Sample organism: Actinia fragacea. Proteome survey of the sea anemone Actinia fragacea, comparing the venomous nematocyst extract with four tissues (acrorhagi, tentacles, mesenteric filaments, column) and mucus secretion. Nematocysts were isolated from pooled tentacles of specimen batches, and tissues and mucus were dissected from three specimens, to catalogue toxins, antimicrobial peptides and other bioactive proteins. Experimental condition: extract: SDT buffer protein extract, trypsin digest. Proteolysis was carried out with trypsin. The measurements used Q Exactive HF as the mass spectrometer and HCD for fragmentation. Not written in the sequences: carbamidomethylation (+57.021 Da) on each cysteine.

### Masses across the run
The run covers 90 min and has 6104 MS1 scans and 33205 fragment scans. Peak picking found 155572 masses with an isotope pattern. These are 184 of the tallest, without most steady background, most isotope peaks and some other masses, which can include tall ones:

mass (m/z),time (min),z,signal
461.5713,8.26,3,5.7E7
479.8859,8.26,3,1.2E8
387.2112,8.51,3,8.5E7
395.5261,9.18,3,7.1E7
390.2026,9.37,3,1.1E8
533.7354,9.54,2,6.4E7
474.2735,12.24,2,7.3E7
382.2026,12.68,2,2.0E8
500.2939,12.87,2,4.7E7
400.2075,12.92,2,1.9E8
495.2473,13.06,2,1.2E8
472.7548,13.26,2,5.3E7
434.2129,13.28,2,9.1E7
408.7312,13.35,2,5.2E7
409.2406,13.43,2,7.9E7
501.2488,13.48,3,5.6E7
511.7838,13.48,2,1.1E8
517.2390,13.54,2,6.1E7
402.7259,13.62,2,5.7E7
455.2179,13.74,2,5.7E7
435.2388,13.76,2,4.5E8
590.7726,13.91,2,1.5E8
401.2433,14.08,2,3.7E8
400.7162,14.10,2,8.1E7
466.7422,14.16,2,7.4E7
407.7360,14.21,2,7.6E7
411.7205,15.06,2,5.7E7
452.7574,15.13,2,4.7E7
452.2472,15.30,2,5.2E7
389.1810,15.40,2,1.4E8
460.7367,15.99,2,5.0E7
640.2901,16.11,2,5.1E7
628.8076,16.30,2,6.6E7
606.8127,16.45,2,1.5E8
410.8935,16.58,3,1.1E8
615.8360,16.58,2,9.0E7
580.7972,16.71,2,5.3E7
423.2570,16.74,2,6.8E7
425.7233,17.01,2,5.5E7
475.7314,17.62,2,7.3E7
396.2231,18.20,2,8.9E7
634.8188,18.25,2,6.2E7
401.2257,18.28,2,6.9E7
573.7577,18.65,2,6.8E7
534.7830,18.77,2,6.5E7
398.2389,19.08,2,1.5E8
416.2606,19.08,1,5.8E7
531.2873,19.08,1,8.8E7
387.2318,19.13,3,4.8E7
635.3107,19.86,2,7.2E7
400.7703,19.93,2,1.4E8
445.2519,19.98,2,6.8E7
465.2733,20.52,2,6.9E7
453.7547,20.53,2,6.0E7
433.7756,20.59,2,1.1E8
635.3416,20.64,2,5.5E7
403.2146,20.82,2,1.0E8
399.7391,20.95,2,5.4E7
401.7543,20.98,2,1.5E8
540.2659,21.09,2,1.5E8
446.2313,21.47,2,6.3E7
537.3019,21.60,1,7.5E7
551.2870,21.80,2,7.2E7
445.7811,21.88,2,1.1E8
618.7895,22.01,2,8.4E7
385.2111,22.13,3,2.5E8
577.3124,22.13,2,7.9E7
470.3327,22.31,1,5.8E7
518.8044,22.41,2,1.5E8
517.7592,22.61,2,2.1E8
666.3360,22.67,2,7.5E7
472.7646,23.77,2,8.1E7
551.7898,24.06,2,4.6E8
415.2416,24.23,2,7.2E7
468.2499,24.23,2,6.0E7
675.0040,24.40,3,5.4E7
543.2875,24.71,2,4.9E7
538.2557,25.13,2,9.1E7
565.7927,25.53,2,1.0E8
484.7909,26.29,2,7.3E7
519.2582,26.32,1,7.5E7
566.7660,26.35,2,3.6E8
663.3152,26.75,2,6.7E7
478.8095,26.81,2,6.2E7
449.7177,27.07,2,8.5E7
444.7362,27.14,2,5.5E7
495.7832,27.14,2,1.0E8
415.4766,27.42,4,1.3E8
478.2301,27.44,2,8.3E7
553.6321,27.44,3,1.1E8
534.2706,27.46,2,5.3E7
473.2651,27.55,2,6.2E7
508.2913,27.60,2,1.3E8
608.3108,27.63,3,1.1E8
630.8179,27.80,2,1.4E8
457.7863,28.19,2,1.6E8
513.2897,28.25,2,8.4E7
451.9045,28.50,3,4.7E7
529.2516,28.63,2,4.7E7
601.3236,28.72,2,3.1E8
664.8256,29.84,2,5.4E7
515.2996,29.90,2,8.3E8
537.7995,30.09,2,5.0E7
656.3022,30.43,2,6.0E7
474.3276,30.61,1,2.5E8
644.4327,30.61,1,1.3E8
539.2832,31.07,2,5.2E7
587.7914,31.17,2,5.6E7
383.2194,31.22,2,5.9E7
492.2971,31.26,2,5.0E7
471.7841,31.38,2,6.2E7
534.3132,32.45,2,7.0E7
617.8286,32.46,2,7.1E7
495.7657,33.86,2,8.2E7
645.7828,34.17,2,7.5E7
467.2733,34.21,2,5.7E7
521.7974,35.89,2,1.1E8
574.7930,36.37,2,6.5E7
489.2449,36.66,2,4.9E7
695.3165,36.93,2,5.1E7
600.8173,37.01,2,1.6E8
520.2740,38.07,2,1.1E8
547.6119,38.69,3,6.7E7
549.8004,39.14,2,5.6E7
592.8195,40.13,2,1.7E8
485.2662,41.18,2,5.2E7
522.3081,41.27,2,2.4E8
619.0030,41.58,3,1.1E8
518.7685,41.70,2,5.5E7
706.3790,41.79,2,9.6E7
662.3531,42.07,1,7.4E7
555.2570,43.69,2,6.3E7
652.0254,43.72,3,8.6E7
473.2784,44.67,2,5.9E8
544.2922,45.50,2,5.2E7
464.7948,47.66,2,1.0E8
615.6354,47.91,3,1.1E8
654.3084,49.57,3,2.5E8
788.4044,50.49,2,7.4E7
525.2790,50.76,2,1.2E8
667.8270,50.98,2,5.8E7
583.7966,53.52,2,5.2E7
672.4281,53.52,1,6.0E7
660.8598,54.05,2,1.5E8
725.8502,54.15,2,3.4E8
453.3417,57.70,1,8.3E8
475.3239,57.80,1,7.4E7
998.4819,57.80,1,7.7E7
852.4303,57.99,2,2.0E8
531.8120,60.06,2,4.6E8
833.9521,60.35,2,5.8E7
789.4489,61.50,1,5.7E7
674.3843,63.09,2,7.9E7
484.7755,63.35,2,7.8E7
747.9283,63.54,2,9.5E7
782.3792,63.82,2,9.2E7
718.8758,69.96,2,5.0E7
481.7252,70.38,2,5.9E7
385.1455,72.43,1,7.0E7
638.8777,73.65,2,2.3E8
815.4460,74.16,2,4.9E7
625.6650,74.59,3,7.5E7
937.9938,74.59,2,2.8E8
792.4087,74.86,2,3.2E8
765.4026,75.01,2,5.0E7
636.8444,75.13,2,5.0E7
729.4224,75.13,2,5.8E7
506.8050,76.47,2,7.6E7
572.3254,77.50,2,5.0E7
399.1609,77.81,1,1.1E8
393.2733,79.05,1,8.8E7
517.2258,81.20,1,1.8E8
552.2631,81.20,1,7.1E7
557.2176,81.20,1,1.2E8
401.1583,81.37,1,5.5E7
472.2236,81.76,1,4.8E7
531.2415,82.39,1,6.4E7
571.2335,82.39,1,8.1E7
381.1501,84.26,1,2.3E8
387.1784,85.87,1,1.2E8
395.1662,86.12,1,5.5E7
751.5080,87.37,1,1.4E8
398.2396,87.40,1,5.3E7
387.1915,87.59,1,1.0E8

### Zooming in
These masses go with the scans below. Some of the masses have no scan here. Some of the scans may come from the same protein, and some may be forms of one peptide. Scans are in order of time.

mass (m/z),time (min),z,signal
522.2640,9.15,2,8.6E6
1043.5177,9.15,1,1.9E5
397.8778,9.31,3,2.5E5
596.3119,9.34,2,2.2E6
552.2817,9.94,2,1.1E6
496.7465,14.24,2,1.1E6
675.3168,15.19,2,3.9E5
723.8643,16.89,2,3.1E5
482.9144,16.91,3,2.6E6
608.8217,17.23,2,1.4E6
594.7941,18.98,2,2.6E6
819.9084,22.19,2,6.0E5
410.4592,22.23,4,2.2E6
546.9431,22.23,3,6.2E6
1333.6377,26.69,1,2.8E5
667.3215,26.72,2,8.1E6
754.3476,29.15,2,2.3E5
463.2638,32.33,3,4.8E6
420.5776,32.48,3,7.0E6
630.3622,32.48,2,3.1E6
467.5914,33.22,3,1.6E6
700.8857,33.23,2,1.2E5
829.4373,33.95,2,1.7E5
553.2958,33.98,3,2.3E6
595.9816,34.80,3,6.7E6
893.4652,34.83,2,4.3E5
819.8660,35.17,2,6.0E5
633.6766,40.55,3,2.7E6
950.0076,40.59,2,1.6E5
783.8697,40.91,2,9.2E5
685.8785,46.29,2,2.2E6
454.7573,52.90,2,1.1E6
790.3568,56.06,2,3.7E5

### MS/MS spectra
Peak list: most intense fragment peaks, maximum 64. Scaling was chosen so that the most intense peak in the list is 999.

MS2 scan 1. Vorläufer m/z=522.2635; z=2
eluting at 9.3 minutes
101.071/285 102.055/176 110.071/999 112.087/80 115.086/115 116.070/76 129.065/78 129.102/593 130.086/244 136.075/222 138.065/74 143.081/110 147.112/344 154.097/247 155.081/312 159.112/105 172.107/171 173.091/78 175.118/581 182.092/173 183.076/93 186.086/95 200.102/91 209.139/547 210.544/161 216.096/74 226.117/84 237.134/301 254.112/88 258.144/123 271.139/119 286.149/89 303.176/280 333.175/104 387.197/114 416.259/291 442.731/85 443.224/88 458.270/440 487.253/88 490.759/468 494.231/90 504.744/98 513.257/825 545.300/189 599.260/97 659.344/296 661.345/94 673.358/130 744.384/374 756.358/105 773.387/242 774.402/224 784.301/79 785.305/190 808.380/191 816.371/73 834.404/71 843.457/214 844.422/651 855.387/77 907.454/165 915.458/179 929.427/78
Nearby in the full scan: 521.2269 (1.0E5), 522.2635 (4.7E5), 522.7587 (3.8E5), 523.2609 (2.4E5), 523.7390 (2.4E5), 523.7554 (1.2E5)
Best hit: QAANNELQR
Assignment confidence: almost certain, 99%
Fragment ions:
ion	m/z
a1	101.071
imm(E)	102.055
imm(R-NH3)	112.087
a2	172.107
y1	175.118
b2-H2O	182.092
b2-NH3	183.076
b2	200.102
b3-NH3	254.112
b3	271.139
y2-NH3	286.149
y2	303.176
y6²⁺	387.197
y3	416.259
p-H2O²⁺	513.257
y4	545.300
y5	659.344
y6-NH3	756.358
y6	773.387
y7	844.422
y8	915.458

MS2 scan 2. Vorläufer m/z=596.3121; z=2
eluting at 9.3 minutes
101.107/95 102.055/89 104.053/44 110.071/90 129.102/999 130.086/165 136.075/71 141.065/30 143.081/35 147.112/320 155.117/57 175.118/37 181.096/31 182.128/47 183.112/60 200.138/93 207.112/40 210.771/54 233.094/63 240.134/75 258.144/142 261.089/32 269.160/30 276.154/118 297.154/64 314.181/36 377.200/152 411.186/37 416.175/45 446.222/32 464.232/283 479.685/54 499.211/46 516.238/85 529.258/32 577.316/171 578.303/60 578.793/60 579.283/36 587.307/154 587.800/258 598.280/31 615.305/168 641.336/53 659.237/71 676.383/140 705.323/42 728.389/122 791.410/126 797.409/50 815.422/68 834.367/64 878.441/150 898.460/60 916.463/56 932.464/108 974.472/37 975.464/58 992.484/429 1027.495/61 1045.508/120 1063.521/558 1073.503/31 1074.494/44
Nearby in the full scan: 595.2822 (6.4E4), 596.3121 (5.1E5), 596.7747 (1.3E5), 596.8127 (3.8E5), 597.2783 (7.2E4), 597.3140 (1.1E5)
Best hit: KANSDVLSTEK
Assignment confidence: almost certain, 99%
Fragment ions:
ion	m/z
a1	101.107
imm(E)	102.055
y1-H2O	129.102
y1-NH3	130.086
y1	147.112
b2-H2O	182.128
b2-NH3	183.112
b2	200.138
y2-H2O	258.144
y2	276.154
b3-NH3	297.154
b3	314.181
y3	377.200
NSDV internal	416.175
y4-H2O	446.222
y4	464.232
b5-NH3	499.211
b5	516.238
y5	577.316
p-H2O²⁺	587.307
p-NH3²⁺	587.800
b6-NH3	598.280
b6	615.305
y6	676.383
b7	728.389
y7	791.410
b8-H2O	797.409
b8	815.422
y8	878.441
b9-H2O	898.460
b9	916.463
y9-H2O	974.472
y9-NH3	975.464
y9	992.484
b10-H2O	1027.495
b10	1045.508
y10	1063.521

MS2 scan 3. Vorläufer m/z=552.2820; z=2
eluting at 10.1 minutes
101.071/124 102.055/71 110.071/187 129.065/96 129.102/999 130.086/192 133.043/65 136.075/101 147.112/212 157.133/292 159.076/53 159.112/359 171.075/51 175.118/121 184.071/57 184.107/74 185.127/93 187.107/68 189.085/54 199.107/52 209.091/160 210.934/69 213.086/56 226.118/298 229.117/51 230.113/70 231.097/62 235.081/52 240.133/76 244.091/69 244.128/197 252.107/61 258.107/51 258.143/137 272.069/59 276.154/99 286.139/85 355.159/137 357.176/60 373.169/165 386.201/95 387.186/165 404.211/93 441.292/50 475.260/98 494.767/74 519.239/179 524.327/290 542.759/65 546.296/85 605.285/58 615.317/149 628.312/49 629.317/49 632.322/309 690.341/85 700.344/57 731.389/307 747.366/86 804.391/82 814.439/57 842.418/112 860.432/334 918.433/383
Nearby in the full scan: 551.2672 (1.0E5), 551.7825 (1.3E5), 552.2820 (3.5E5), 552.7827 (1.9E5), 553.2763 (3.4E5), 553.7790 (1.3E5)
Best hit: DKEVLDQEK
Assignment confidence: almost certain, 99%
Fragment ions:
ion	m/z
imm(Q)	101.071
imm(E)	102.055
y1-H2O	129.102
y1-NH3	130.086
y1	147.112
b2-H2O	226.118
b2	244.128
y2-H2O	258.143
y2	276.154
b3-H2O	355.159
LDQ internal	357.176
b3	373.169
y3-H2O	386.201
y3-NH3	387.186
y3	404.211
y8²⁺	494.767
y4	519.239
y5	632.322
b6	700.344
y6	731.389
y7-H2O	842.418
y7	860.432

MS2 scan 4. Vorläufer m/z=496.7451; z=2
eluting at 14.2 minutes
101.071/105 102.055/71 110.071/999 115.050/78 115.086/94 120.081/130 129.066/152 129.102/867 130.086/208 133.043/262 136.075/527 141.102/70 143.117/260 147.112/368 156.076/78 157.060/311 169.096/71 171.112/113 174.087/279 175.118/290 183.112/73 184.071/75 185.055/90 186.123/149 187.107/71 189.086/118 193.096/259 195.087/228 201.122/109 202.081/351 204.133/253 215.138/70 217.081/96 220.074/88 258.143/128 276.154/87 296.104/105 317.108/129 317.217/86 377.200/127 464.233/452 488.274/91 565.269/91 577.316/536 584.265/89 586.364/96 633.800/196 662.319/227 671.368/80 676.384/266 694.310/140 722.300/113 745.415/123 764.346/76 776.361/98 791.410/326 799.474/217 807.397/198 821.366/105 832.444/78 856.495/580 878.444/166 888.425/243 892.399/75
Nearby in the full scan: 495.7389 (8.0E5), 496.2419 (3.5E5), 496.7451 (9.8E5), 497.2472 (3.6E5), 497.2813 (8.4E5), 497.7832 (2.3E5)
Compared with scan 2, the neutral mass is about 199.13 Da lighter. Recurring here: that scan's y1, y2, y3, y4, y5, y6, y7 and y8. Shifted by that mass: that scan's b5 to 317.108 (b3 here).
Best hit: NSDVLSTEK
Assignment confidence: almost certain, 99%
Fragment ions:
ion	m/z
imm(E)	102.055
y1-H2O	129.102
y1-NH3	130.086
y1	147.112
a2	174.087
b2-H2O	184.071
b2-NH3	185.055
b2	202.081
y2-H2O	258.143
y2	276.154
b3	317.108
y3	377.200
y4	464.233
y5	577.316
y6	676.384
y7	791.410
y8	878.444

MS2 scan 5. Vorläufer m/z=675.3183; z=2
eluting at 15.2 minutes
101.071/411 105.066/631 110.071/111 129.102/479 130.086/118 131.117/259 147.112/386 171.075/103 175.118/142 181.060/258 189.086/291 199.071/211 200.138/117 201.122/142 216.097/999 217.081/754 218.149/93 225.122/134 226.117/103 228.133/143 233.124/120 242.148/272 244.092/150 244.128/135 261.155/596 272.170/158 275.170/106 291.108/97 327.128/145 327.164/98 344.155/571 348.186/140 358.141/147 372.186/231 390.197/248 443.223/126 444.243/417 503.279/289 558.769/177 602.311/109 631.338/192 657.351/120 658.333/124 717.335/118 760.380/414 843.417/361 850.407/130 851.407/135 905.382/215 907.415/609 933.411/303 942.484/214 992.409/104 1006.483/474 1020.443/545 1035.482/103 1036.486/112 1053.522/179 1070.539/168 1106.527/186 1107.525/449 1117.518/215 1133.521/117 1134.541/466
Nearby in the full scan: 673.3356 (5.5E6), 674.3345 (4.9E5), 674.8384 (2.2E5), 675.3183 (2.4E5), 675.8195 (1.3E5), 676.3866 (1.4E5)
Best hit: SQQVM[Oxidation]EQLENK
Assignment confidence: almost certain, 99%
Fragment ions:
ion	m/z
imm(Q)	101.071
y1-H2O	129.102
y1-NH3	130.086
y1	147.112
b2-NH3	199.071
QV-CO internal	200.138
b2	216.097
QV internal	228.133
QL internal	242.148
EN internal	244.092
y2-NH3	244.128
y2	261.155
b3-NH3	327.128
b3	344.155
y3-H2O	372.186
y3	390.197
b4	443.223
y4	503.279
y9-H2O²⁺	558.769
y5	631.338
y6	760.380
y7-CH4SO	843.417
y7	907.415
y8-CH4SO	942.484
y8	1006.483
y9-CH4SO	1070.539
y9-NH3	1117.518
y9	1134.541

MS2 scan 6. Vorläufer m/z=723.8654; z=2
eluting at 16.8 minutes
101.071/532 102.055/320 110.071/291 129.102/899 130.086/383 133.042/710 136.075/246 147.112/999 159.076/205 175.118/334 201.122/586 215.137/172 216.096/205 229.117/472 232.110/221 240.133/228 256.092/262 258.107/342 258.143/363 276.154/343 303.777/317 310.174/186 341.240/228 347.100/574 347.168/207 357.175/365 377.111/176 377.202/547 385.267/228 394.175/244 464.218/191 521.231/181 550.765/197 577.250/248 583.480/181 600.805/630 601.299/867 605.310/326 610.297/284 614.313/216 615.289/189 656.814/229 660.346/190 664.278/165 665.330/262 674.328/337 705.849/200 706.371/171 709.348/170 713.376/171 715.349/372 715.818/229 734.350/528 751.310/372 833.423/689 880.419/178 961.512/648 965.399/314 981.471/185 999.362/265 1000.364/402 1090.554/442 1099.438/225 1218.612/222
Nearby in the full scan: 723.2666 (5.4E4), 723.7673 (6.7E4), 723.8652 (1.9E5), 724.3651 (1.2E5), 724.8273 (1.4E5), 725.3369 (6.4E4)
Best hit: VEQEKVELDTEK
Assignment confidence: almost certain, 99%
Fragment ions:
ion	m/z
imm(Q)	101.071
imm(E)	102.055
y1-H2O	129.102
y1-NH3	130.086
y1	147.112
a2	201.122
b2	229.117
EQ internal	258.107
y2-H2O	258.143
y2	276.154
b3	357.175
y3	377.202
y10-H2O²⁺	600.805
y10-NH3²⁺	601.299
y5	605.310
b5	614.313
y11-H2O²⁺	665.330
y11²⁺	674.328
b6	713.376
p-NH3²⁺	715.349
y6	734.350
y7	833.423
y8	961.512
y9	1090.554
y10	1218.612

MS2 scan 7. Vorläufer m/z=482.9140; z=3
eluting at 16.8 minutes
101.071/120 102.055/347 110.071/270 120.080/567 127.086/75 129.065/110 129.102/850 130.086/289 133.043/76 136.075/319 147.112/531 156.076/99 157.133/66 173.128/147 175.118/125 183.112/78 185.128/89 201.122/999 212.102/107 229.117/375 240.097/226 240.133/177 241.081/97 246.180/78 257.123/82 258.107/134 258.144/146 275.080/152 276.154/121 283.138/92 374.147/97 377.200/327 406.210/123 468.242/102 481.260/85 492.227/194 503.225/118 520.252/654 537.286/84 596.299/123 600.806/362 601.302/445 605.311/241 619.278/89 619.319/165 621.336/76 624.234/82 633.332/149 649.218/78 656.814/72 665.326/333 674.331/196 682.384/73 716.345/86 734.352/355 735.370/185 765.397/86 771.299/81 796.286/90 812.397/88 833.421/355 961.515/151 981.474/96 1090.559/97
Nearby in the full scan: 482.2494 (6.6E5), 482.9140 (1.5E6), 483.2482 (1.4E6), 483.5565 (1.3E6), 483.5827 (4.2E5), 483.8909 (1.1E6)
The same neutral mass as scan 6, at another charge and at about the same time. The peaks in common include that scan's y2, y3, y5, y6, y7, y8, y9 and y11²⁺.
Best hit: VEQEKVELDTEK
Assignment confidence: almost certain, 99%
Fragment ions:
ion	m/z
imm(Q)	101.071
imm(E)	102.055
y1-H2O	129.102
y1-NH3	130.086
y1	147.112
a2	201.122
b2	229.117
EQ-H2O internal	240.097
EQ internal	258.107
y2-H2O	258.144
y2	276.154
y3	377.200
y8²⁺	481.260
y4	492.227
b5-H2O	596.299
y10-H2O²⁺	600.806
y10-NH3²⁺	601.302
y5	605.311
y11-H2O²⁺	665.326
y11²⁺	674.331
y6-H2O	716.345
y6	734.352
y7	833.421
y8	961.515
y9	1090.559
Further peaks fit a co-eluting peptide: NSEHTNFVNCVK, 3+, precursor 483.56. Ions: y2 246.180, y3 406.210, y4 520.252, y5 619.319, y8 981.474

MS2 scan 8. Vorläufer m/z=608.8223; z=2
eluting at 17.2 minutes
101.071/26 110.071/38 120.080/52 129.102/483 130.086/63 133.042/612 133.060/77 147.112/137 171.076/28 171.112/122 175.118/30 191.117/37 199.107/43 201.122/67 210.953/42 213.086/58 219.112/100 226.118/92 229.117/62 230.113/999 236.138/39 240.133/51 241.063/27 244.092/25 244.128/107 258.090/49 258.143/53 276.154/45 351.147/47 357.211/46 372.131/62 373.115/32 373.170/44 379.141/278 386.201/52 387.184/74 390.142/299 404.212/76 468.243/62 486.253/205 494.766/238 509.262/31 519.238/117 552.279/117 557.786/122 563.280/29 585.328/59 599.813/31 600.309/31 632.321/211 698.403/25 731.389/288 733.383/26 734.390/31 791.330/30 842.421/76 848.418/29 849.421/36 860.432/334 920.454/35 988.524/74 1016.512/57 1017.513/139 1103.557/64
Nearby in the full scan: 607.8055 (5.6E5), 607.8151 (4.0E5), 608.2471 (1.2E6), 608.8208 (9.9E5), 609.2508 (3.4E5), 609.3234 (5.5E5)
Against scan 3, this peptide measures about 113.08 Da heavier. Recurring here: that scan's y1, y2, y3, y4, y5, y6, y7 and y8²⁺. Shifted by that mass: that scan's b2 to 357.211 (b3 here), b3 to 486.253 (b4 here).
Best hit: LDKEVLDQEK
Assignment confidence: almost certain, 99%
Fragment ions:
ion	m/z
imm(Q)	101.071
y1-H2O	129.102
y1-NH3	130.086
y1	147.112
a2	201.122
b2	229.117
y2-H2O	258.143
y2	276.154
b3	357.211
DKE internal	373.170
y3-H2O	386.201
y3-NH3	387.184
y3	404.212
b4-H2O	468.243
b4	486.253
y8²⁺	494.766
y4	519.238
y9²⁺	552.279
p-H2O²⁺	599.813
p-NH3²⁺	600.309
y5	632.321
b6	698.403
y6	731.389
y7-H2O	842.421
y7	860.432
y8	988.524
y9	1103.557

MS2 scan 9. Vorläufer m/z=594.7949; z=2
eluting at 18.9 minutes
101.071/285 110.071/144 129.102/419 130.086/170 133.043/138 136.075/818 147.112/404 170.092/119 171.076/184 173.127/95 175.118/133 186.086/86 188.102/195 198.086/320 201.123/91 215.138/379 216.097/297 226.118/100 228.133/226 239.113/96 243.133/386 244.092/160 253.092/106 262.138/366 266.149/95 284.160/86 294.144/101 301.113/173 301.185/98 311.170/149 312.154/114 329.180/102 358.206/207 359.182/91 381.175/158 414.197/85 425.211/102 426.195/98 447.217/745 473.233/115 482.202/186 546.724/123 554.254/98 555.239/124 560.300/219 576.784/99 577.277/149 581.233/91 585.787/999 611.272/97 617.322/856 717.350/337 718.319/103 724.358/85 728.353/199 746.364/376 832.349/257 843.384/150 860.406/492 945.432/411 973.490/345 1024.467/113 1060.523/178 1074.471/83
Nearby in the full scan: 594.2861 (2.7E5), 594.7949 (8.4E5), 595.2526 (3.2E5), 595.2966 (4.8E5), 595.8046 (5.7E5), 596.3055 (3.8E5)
Best hit: QSLNEGLGQDK
Assignment confidence: almost certain, 99%
Fragment ions:
ion	m/z
a1	101.071
y1-H2O	129.102
y1-NH3	130.086
y1	147.112
SL-CO internal	173.127
GQ internal	186.086
a2	188.102
b2-H2O	198.086
SL internal	201.123
b2	216.097
LN internal	228.133
NE internal	244.092
y2	262.138
NEG internal	301.113
a3	301.185
b3-H2O	311.170
b3-NH3	312.154
b3	329.180
LNEG internal	414.197
b4-H2O	425.211
b4-NH3	426.195
y4	447.217
b5-H2O	554.254
b5-NH3	555.239
y5	560.300
p-H2O²⁺	585.787
b6-H2O	611.272
y6	617.322
b7-H2O	724.358
y7-H2O	728.353
y7	746.364
y8-NH3	843.384
y8	860.406
y9	973.490
b10-H2O	1024.467
y10	1060.523

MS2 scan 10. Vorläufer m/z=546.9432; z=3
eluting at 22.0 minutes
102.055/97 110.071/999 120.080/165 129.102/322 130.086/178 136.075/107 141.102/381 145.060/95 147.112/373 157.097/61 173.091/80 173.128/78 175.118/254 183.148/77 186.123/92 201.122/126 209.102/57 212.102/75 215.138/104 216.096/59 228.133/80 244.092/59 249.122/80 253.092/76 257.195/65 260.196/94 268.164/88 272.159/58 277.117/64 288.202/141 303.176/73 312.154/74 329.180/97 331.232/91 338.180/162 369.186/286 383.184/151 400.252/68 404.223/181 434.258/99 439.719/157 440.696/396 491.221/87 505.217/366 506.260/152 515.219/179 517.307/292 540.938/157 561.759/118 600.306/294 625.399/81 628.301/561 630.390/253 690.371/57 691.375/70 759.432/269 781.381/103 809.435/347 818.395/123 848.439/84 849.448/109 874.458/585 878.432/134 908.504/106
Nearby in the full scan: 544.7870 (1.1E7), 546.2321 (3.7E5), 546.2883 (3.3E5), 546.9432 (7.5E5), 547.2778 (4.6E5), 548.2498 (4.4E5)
Best hit: ERDNLHDELIQTR
Assignment confidence: almost certain, 99%
Fragment ions:
ion	m/z
a1	102.055
imm(H)	110.071
y1	175.118
NL internal	228.133
HD internal	253.092
b6²⁺	383.184
y3	404.223
b7²⁺	440.696
b8²⁺	505.217
y8²⁺	506.260
b4	515.219
y4	517.307
p-H2O³⁺	540.938
b9²⁺	561.759
a5	600.306
b5	628.301
y5	630.390
y6	759.432
y7	874.458

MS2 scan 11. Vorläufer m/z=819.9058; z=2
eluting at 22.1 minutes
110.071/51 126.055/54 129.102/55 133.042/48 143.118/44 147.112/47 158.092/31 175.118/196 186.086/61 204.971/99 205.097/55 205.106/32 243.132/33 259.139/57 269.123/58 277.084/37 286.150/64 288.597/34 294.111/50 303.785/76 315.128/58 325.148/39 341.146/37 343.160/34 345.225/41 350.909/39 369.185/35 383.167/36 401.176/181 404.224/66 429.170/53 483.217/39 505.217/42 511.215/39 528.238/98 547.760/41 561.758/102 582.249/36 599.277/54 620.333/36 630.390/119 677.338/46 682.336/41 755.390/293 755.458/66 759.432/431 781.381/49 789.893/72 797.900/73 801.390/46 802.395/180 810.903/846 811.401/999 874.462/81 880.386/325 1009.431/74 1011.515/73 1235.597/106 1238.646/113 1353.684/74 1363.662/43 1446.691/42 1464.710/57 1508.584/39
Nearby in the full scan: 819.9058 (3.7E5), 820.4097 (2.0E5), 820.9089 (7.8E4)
The same neutral mass as scan 10, in a different charge state and at about the same time. Shared peaks include that scan's b8²⁺, b9²⁺, y1, y3, y5, y6 and y7.
Best hit: ERDNLHDELIQTR
Assignment confidence: highly likely, 90%
Fragment ions:
ion	m/z
imm(H)	110.071
y1-NH3	158.092
y1	175.118
EL internal	243.132
y2-NH3	259.139
b2-NH3	269.123
b2	286.150
DNL internal	343.160
b3-H2O	383.167
b3	401.176
y3	404.224
b8²⁺	505.217
b9²⁺	561.758
y5	630.390
y11²⁺	677.338
b11²⁺	682.336
y12²⁺	755.390
y6	759.432
p-H2O²⁺	810.903
p-NH3²⁺	811.401
y7	874.462
b7	880.386
b8	1009.431
y8	1011.515
b10	1235.597
y10	1238.646
b11	1363.662
b12-H2O	1446.691
b12	1464.710

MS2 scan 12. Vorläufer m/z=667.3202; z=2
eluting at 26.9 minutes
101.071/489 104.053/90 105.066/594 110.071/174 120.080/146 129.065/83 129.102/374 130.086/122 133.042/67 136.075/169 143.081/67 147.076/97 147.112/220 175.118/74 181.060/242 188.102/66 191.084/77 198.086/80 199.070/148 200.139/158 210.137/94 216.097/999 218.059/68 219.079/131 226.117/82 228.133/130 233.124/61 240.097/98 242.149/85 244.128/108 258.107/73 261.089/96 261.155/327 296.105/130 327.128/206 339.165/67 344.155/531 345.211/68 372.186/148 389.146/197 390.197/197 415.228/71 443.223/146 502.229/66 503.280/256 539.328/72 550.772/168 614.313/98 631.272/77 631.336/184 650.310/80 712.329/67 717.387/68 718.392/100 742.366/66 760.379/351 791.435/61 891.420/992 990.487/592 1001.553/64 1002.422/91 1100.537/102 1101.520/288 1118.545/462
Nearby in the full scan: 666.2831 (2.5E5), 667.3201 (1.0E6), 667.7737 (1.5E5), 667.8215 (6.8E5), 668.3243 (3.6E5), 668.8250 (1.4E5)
Relative to scan 5, this peptide measures about 16.00 Da lighter. Recurring here: that scan's b3, b4, y1, y2, y3, y4, y5 and y6. Shifted by that mass: scan 5's y7 to 891.420, y8 to 990.487, y9 to 1118.545.
Best hit: SQQVMEQLENK
Assignment confidence: almost certain, 99%
Fragment ions:
ion	m/z
imm(Q)	101.071
imm(M)	104.053
y1-H2O	129.102
y1-NH3	130.086
y1	147.112
a2	188.102
b2-H2O	198.086
b2-NH3	199.070
QV-CO internal	200.139
b2	216.097
QV internal	228.133
EQ-H2O internal	240.097
QL internal	242.149
y2-NH3	244.128
EQ internal	258.107
ME internal	261.089
y2	261.155
b3-NH3	327.128
b3	344.155
y3-H2O	372.186
MEQ internal	389.146
y3	390.197
a4	415.228
b4	443.223
MEQL internal	502.229
y4	503.280
y9-H2O²⁺	550.772
y5-NH3	614.313
y5	631.336
y6-H2O	742.366
y6	760.379
y7	891.420
y8	990.487
y9-H2O	1100.537
y9-NH3	1101.520
y9	1118.545

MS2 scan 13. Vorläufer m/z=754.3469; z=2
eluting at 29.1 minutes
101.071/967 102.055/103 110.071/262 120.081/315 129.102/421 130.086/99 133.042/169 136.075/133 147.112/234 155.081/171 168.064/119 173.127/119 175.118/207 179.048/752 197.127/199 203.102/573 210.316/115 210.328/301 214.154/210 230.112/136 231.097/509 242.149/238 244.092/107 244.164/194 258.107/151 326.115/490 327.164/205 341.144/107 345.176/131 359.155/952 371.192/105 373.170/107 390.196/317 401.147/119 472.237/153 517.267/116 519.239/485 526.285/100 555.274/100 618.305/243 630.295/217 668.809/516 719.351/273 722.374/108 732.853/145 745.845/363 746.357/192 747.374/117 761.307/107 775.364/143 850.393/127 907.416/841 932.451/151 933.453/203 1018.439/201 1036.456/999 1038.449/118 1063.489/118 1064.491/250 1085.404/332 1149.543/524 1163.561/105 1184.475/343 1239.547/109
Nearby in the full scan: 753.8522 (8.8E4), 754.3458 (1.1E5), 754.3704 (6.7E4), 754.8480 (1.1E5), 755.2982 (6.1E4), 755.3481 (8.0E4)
Best hit: TEQIEGMTVENEK
Assignment confidence: almost certain, 99%
Fragment ions:
ion	m/z
imm(Q)	101.071
imm(E)	102.055
y1-H2O	129.102
y1-NH3	130.086
y1	147.112
a2	203.102
QI-CO internal	214.154
EQ-CO internal	230.112
b2	231.097
QI internal	242.149
EN internal	244.092
EQ internal	258.107
b3-H2O	341.144
b3	359.155
EQI internal	371.192
y3-NH3	373.170
y3	390.196
b4	472.237
y4	519.239
y5	618.305
y11-H2O²⁺	630.295
y6	719.351
y7	850.393
y8	907.416
y9-H2O	1018.439
y9	1036.456
y10	1149.543

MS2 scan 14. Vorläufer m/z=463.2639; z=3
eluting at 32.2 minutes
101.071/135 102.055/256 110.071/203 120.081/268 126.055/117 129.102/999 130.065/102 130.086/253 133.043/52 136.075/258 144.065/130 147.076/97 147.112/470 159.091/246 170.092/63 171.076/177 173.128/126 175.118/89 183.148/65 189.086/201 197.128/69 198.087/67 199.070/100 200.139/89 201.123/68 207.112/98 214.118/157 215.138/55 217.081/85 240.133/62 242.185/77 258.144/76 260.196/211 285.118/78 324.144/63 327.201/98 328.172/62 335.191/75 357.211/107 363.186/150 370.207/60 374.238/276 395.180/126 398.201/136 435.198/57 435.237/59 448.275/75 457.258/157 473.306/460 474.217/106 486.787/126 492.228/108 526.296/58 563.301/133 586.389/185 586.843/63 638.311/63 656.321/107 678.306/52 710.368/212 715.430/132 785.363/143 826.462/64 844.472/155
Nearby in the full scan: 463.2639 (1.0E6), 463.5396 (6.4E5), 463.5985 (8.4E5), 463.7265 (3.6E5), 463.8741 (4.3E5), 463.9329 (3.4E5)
Best hit: QSSLKEEIVNLK
Assignment confidence: almost certain, 99%
Fragment ions:
ion	m/z
a1	101.071
imm(E)	102.055
y1-H2O	129.102
y1-NH3	130.086
y1	147.112
b2-H2O	198.087
b2-NH3	199.070
y2-H2O	242.185
y2	260.196
b3-H2O	285.118
IVN internal	327.201
b6-H2O²⁺	328.172
y3-NH3	357.211
y3	374.238
b4-H2O	398.201
p-H2O³⁺	457.258
y4	473.306
y8²⁺	486.787
b5-H2O	526.296
y5	586.389
y10²⁺	586.843
b6-NH3	656.321
y6	715.430
b7-NH3	785.363
y7-H2O	826.462
y7	844.472
Further peaks fit a co-eluting peptide: AWHVGCWESEK, 3+, precursor 463.54. Ions: y3 363.186, b3 395.180, y4 492.228, y5 678.306

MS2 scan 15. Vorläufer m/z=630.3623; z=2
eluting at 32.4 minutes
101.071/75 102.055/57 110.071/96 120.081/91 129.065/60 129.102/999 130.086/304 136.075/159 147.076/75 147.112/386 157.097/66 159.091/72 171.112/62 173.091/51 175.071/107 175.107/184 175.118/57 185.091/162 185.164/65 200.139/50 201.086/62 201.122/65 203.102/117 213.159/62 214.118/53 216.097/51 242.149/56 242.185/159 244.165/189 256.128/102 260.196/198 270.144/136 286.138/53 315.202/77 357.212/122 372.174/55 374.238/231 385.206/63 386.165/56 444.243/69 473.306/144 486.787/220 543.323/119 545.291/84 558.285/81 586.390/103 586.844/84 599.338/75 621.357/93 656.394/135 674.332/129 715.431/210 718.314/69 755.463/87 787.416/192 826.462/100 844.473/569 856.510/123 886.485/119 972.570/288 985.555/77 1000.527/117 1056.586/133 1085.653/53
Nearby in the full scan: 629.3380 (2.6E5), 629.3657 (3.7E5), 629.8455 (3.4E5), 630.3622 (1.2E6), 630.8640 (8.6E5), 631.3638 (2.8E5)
Relative to scan 14, the neutral mass is about 128.06 Da lighter. The peaks in common include scan 14's y2, y3, y4, y5, y6, y7, y8²⁺ and y10²⁺.
Best hit: SSLKEEIVNLK
Assignment confidence: almost certain, 99%
Fragment ions:
ion	m/z
imm(E)	102.055
y1-H2O	129.102
y1-NH3	130.086
a2	147.076
y1	147.112
b2	175.071
IV-CO internal	185.164
SL internal	201.122
IV internal	213.159
VN internal	214.118
y2-H2O	242.185
y2	260.196
b3-H2O	270.144
y3-NH3	357.212
EEI internal	372.174
y3	374.238
b7-H2O²⁺	385.206
y4	473.306
y8²⁺	486.787
b5	545.291
y5	586.390
y10²⁺	586.844
p-H2O²⁺	621.357
b6	674.332
y6	715.431
b7	787.416
y7-H2O	826.462
y7	844.473
b8	886.485
y8	972.570
b9	1000.527
y9	1085.653

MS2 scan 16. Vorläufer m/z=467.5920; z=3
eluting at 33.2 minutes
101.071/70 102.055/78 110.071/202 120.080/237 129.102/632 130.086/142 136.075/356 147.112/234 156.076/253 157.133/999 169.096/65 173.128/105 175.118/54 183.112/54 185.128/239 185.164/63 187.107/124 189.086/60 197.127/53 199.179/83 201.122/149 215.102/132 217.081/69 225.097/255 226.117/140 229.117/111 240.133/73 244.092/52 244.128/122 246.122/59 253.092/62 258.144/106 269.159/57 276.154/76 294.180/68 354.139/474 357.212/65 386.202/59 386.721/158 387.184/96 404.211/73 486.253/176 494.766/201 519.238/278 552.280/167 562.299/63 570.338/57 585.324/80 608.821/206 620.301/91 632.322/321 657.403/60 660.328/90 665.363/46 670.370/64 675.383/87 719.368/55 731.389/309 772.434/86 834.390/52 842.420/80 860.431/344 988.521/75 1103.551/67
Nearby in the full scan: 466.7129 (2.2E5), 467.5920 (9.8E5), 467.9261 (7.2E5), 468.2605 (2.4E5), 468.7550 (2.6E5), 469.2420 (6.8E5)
Relative to scan 8, the neutral mass is about 184.12 Da heavier. The peaks in common include that scan's y4, y5, y6, y7, y8, y8²⁺, y9 and y9²⁺. Shifted by that mass: that scan's b4 to 670.370 (b6 here).
Best hit: ALLDKEVLDQEK
Assignment confidence: almost certain, 99%
Fragment ions:
ion	m/z
imm(Q)	101.071
imm(E)	102.055
y1-H2O	129.102
y1-NH3	130.086
y1	147.112
a2	157.133
b2	185.128
LD-CO internal	201.122
LD internal	229.117
DQ internal	244.092
DK internal	244.128
y2-H2O	258.144
y2	276.154
LDK internal	357.212
y3-H2O	386.202
y3-NH3	387.184
y3	404.211
y8-NH3²⁺	486.253
y8²⁺	494.766
y4	519.238
y9²⁺	552.280
y10²⁺	608.821
y5	632.322
y11²⁺	665.363
b6	670.370
y6	731.389
y7-H2O	842.420
y7	860.431
y8	988.521
y9	1103.551

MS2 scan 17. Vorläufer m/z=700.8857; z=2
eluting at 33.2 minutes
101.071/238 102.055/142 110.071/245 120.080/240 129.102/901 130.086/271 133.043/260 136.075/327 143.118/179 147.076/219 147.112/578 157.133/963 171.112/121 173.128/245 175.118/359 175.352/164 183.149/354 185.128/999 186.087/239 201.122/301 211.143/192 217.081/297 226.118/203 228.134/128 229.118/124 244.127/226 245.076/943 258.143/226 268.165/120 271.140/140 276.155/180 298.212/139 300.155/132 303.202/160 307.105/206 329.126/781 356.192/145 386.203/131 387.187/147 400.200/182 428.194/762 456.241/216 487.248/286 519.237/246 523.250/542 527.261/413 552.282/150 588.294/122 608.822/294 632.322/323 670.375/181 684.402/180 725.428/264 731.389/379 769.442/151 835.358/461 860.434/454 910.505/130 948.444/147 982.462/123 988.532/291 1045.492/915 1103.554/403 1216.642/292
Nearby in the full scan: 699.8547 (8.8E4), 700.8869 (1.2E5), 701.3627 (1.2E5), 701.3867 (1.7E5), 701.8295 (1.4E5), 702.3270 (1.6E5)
Same neutral mass as scan 16, in a different charge state and at about the same time. The peaks in common include that scan's y4, y5, y6, y7, y8, y9, y9²⁺ and y10²⁺.
Best hit: ALLDKEVLDQEK
Assignment confidence: almost certain, 99%
Fragment ions:
ion	m/z
imm(Q)	101.071
imm(E)	102.055
y1-H2O	129.102
y1-NH3	130.086
y1	147.112
a2	157.133
b2	185.128
y2-H2O	258.143
y2	276.155
b3	298.212
y3-H2O	386.203
y3-NH3	387.187
VLDQ internal	456.241
y4	519.237
y9²⁺	552.282
y10²⁺	608.822
y5	632.322
b6	670.375
y6	731.389
b7	769.442
y7	860.434
y8	988.532
y9	1103.554
y10	1216.642

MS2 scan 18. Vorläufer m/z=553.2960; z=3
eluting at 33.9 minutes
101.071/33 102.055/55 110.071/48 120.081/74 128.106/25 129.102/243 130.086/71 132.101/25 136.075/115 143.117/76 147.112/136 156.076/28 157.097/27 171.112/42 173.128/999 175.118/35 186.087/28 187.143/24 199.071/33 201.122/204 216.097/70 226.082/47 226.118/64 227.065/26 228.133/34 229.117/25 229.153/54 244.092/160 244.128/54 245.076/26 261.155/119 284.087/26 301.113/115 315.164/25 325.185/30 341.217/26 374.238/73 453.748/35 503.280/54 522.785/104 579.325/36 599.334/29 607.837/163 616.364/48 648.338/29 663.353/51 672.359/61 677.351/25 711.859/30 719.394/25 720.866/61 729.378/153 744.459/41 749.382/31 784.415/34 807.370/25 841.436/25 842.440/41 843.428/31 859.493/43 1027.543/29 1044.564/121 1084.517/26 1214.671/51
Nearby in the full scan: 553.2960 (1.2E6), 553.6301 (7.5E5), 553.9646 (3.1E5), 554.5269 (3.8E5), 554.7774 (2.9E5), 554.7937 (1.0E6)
Best hit: SLNEGLGQDKLELNK
Assignment confidence: almost certain, 99%
Fragment ions:
ion	m/z
imm(Q)	101.071
imm(E)	102.055
y1-H2O	129.102
y1-NH3	130.086
GL-CO internal	143.117
y1	147.112
GL internal	171.112
a2	173.128
GQ internal	186.087
b2	201.122
NE-CO internal	216.097
NE-H2O internal	226.082
LN internal	228.133
NE internal	244.092
y2-NH3	244.128
y2	261.155
NEG internal	301.113
b3	315.164
y3	374.238
y4	503.280
y9²⁺	522.785
y10²⁺	579.325
y5-NH3	599.334
y11²⁺	607.837
y5	616.364
y12-H2O²⁺	663.353
y12²⁺	672.359
y13-NH3²⁺	720.866
y13²⁺	729.378
y6	744.459
y9-NH3	1027.543
y9	1044.564
y11	1214.671

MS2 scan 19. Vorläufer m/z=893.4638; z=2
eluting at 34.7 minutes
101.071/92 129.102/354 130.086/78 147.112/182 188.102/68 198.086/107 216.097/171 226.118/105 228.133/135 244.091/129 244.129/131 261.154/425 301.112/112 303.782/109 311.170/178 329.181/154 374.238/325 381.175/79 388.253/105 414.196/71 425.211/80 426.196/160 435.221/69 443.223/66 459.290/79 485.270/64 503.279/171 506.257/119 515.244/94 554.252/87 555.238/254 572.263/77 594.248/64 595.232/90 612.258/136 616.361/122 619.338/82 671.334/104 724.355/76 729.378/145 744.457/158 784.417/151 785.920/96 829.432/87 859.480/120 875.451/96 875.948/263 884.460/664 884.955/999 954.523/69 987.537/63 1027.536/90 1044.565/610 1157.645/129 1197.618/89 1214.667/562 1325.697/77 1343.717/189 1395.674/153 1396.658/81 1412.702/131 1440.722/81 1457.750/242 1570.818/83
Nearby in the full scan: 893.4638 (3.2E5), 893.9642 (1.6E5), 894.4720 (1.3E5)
Compared with scan 18, this peptide measures about 128.05 Da heavier. Shared peaks include scan 18's y2, y3, y4, y5, y6, y9, y11 and y13²⁺.
Best hit: QSLNEGLGQDKLELNK
Assignment confidence: almost certain, 99%
Fragment ions:
ion	m/z
a1	101.071
y1-H2O	129.102
y1-NH3	130.086
y1	147.112
a2	188.102
b2-H2O	198.086
b2	216.097
LN internal	228.133
NE internal	244.091
y2-NH3	244.129
y2	261.154
NEG internal	301.112
b3-H2O	311.170
b3	329.181
y3	374.238
LNEG internal	414.196
b4-H2O	425.211
b4-NH3	426.196
b4	443.223
y4-H2O	485.270
y4	503.279
b5-H2O	554.252
b5-NH3	555.238
b5	572.263
b6-NH3	612.258
y5	616.361
b7-H2O	724.355
y13²⁺	729.378
y6	744.457
y14²⁺	785.920
y15²⁺	829.432
y7	859.480
p-H2O²⁺	884.460
p-NH3²⁺	884.955
y8	987.537
y9-NH3	1027.536
y9	1044.565
y10	1157.645
y11	1214.667
y12-H2O	1325.697
y12	1343.717
b13-NH3	1395.674
b13	1412.702
y13-NH3	1440.722
y13	1457.750
y14	1570.818

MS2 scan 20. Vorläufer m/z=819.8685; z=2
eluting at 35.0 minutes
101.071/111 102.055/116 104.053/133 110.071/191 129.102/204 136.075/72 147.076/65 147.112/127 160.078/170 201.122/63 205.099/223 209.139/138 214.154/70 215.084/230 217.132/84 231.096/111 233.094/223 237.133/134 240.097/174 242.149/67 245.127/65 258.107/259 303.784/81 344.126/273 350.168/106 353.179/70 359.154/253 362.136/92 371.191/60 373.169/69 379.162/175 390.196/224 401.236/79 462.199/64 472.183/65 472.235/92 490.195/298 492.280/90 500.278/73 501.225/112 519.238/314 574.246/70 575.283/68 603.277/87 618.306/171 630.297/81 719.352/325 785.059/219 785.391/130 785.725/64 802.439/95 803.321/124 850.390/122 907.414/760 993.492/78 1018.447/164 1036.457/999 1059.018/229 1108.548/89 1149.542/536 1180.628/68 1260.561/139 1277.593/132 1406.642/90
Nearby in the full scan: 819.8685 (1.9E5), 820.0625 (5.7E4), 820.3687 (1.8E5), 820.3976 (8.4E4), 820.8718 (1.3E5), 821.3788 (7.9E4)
Compared with scan 13, this peptide measures about 131.04 Da heavier. Recurring here: scan 13's y3, y4, y5, y6, y7, y8, y9 and y10. Shifted by that mass: scan 13's b2 to 362.136 (b3 here), b3 to 490.195 (b4 here), b4 to 603.277 (b5 here).
Best hit: MTEQIEGMTVENEK
Assignment confidence: almost certain, 99%
Fragment ions:
ion	m/z
imm(Q)	101.071
imm(E)	102.055
imm(M)	104.053
y1-H2O	129.102
y1	147.112
TV internal	201.122
a2	205.099
QI-CO internal	214.154
b2-H2O	215.084
TE internal	231.096
b2	233.094
EQ-H2O internal	240.097
QI internal	242.149
EQ internal	258.107
b3-H2O	344.126
EQI-H2O internal	353.179
TEQ internal	359.154
b3	362.136
EQI internal	371.191
y3-NH3	373.169
y3	390.196
a4	462.199
b4-H2O	472.183
TEQI internal	472.235
b4	490.195
y4-H2O	501.225
y4	519.238
a5	575.283
b5	603.277
y5	618.306
y11-H2O²⁺	630.297
y6	719.352
y7	850.390
y8	907.414
y9-H2O	1018.447
y9	1036.457
y10	1149.542
y11-NH3	1260.561
y11	1277.593
y12	1406.642

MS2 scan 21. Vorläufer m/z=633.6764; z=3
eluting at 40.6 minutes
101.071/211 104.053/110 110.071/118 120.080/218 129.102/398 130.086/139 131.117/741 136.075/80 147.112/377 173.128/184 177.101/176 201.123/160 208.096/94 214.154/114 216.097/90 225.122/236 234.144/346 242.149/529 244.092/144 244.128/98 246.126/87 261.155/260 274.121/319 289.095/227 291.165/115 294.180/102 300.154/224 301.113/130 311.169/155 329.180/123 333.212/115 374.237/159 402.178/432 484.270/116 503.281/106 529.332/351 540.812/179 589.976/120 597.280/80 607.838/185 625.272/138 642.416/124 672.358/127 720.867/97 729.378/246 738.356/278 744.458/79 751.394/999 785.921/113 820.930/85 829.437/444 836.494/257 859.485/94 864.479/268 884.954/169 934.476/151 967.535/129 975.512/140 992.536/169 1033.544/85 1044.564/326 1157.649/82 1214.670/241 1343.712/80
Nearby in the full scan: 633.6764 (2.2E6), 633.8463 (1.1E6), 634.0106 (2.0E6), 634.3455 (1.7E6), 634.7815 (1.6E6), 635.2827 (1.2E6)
Relative to scan 19, the neutral mass is about 113.09 Da heavier. Recurring here: that scan's y7, y9, y10, y11, y12, y13²⁺, y14²⁺ and y15²⁺.
Best hit: LQSLNEGLGQDKLELNK
Assignment confidence: almost certain, 99%
Fragment ions:
ion	m/z
imm(Q)	101.071
y1-H2O	129.102
y1-NH3	130.086
y1	147.112
a2	214.154
b2-NH3	225.122
b2	242.149
y2-NH3	244.128
y2	261.155
EGL internal	300.154
NEG internal	301.113
b3-H2O	311.169
b3	329.180
y3	374.237
y4	503.281
y11²⁺	607.838
y12²⁺	672.358
y13-NH3²⁺	720.867
y13²⁺	729.378
y6	744.458
y14²⁺	785.921
y15-NH3²⁺	820.930
y15²⁺	829.437
y7	859.485
y16-NH3²⁺	884.954
y9	1044.564
y10	1157.649
y11	1214.670
y12	1343.712

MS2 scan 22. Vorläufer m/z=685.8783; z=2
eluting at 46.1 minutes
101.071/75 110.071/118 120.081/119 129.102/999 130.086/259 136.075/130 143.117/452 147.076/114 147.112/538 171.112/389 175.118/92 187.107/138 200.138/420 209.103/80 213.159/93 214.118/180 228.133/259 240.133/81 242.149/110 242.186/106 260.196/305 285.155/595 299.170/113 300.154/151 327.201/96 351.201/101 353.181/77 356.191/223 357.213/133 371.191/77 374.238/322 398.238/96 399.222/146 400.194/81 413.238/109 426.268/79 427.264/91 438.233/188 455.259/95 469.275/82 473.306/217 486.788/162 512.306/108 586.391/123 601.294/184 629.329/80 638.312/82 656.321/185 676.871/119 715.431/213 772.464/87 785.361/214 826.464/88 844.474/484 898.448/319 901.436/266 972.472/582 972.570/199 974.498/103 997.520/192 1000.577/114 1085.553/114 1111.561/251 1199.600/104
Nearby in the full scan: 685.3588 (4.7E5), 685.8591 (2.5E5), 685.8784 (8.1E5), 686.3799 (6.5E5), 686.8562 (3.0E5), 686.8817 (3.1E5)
Against scan 14, the neutral mass is about 17.03 Da lighter. Recurring here: that scan's y1, y2, y3, y4, y5, y6, y7 and y8²⁺.
Best hit: [Gln->pyro-Glu]-QSSLKEEIVNLK
Assignment confidence: almost certain, 99%
Fragment ions:
ion	m/z
imm(Q)	101.071
y1-H2O	129.102
y1-NH3	130.086
y1	147.112
y2-H2O	242.186
y2	260.196
IVN internal	327.201
y3-NH3	357.213
y3	374.238
y4	473.306
y8²⁺	486.788
y5	586.391
b6-H2O	638.312
b6	656.321
p-H2O²⁺	676.871
y6	715.431
b7	785.361
y7-H2O	826.464
y7	844.474
b8	898.448
y8	972.570
b9	997.520
b10	1111.561

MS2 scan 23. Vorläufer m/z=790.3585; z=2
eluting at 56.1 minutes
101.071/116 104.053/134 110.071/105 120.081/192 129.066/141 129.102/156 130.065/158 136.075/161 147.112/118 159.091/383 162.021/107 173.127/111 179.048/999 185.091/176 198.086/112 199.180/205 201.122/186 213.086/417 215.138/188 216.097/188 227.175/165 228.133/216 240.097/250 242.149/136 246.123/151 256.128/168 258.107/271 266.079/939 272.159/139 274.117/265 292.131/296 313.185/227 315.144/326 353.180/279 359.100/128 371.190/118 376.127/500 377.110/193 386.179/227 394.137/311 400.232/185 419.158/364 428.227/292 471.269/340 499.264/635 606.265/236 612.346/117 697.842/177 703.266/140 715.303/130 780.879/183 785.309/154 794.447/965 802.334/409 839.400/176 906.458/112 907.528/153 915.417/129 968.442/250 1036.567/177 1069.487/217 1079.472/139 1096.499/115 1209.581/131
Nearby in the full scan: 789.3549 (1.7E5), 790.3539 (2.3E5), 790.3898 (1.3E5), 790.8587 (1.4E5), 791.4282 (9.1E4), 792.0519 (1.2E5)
Best hit: SPAMSDNVLATVQSC
Assignment confidence: almost certain, 99%
Fragment ions:
ion	m/z
imm(Q)	101.071
imm(M)	104.053
y1	179.048
b2	185.091
a3	228.133
b3	256.128
y2	266.079
ATV internal	272.159
y3-H2O	376.127
y3-NH3	377.110
y3	394.137
b7	703.266
b8-NH3	785.309
b8	802.334
b9	915.417
b10-H2O	968.442
b11-H2O	1069.487

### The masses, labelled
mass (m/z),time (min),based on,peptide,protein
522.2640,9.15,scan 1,QAANNELQR,Rootletin-like isoform X2 (A0A6P8HLA1)
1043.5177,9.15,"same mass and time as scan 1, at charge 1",QAANNELQR,Rootletin-like isoform X2 (A0A6P8HLA1)
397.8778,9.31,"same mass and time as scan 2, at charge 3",KANSDVLSTEK,Rootletin-like isoform X2 (A0A6P8HLA1)
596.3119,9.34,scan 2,KANSDVLSTEK,Rootletin-like isoform X2 (A0A6P8HLA1)
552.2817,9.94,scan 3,DKEVLDQEK,Rootletin-like isoform X2 (A0A6P8HLA1)
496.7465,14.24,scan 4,NSDVLSTEK,Rootletin-like isoform X2 (A0A6P8HLA1)
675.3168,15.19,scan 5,SQQVM[Oxidation]EQLENK,Rootletin-like isoform X2 (A0A6P8HLA1)
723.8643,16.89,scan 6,VEQEKVELDTEK,Rootletin-like isoform X2 (A0A6P8HLA1)
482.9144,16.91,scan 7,VEQEKVELDTEK,Rootletin-like isoform X2 (A0A6P8HLA1)
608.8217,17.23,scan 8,LDKEVLDQEK,Rootletin-like isoform X2 (A0A6P8HLA1)
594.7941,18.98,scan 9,QSLNEGLGQDK,Rootletin-like isoform X2 (A0A6P8HLA1)
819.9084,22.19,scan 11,ERDNLHDELIQTR,Rootletin-like isoform X2 (A0A6P8HLA1)
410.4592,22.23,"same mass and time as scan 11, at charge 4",ERDNLHDELIQTR,Rootletin-like isoform X2 (A0A6P8HLA1)
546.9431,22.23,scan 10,ERDNLHDELIQTR,Rootletin-like isoform X2 (A0A6P8HLA1)
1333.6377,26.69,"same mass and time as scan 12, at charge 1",SQQVMEQLENK,Rootletin-like isoform X2 (A0A6P8HLA1)
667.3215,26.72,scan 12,SQQVMEQLENK,Rootletin-like isoform X2 (A0A6P8HLA1)
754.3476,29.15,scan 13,TEQIEGMTVENEK,Rootletin-like isoform X2 (A0A6P8HLA1)
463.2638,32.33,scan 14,QSSLKEEIVNLK,Rootletin-like isoform X2 (A0A6P8HLA1)
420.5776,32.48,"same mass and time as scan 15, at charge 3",SSLKEEIVNLK,Rootletin-like isoform X2 (A0A6P8HLA1)
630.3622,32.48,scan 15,SSLKEEIVNLK,Rootletin-like isoform X2 (A0A6P8HLA1)
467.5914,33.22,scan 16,ALLDKEVLDQEK,Rootletin-like isoform X2 (A0A6P8HLA1)
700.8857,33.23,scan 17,ALLDKEVLDQEK,Rootletin-like isoform X2 (A0A6P8HLA1)
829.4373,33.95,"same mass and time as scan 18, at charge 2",SLNEGLGQDKLELNK,Rootletin-like isoform X2 (A0A6P8HLA1)
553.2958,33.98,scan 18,SLNEGLGQDKLELNK,Rootletin-like isoform X2 (A0A6P8HLA1)
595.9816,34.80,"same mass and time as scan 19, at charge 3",QSLNEGLGQDKLELNK,Rootletin-like isoform X2 (A0A6P8HLA1)
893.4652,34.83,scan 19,QSLNEGLGQDKLELNK,Rootletin-like isoform X2 (A0A6P8HLA1)
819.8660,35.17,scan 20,MTEQIEGMTVENEK,Rootletin-like isoform X2 (A0A6P8HLA1)
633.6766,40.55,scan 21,LQSLNEGLGQDKLELNK,Rootletin-like isoform X2 (A0A6P8HLA1)
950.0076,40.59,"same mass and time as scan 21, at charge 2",LQSLNEGLGQDKLELNK,Rootletin-like isoform X2 (A0A6P8HLA1)
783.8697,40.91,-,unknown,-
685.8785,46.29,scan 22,[Gln->pyro-Glu]-QSSLKEEIVNLK,Rootletin-like isoform X2 (A0A6P8HLA1)
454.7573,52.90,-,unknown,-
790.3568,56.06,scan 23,SPAMSDNVLATVQSC,Rootletin-like isoform X2 (A0A6P8HLA1)

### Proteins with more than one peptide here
- Scans 1, 2, 3, 4, 5, 6, 7, 8, 9, 10, 11, 12, 13, 14, 15, 16, 17, 18, 19, 20, 21, 22 and 23: 18 peptides of Rootletin-like isoform X2 (LOC116290534, A0A6P8HLA1, Actinia tenebrosa). These scans cover residues 542-556, 624-634, 644-657, 659-667, 693-715, 721-732, 770-786, 819-830 and 871-883 of its 2150 residues.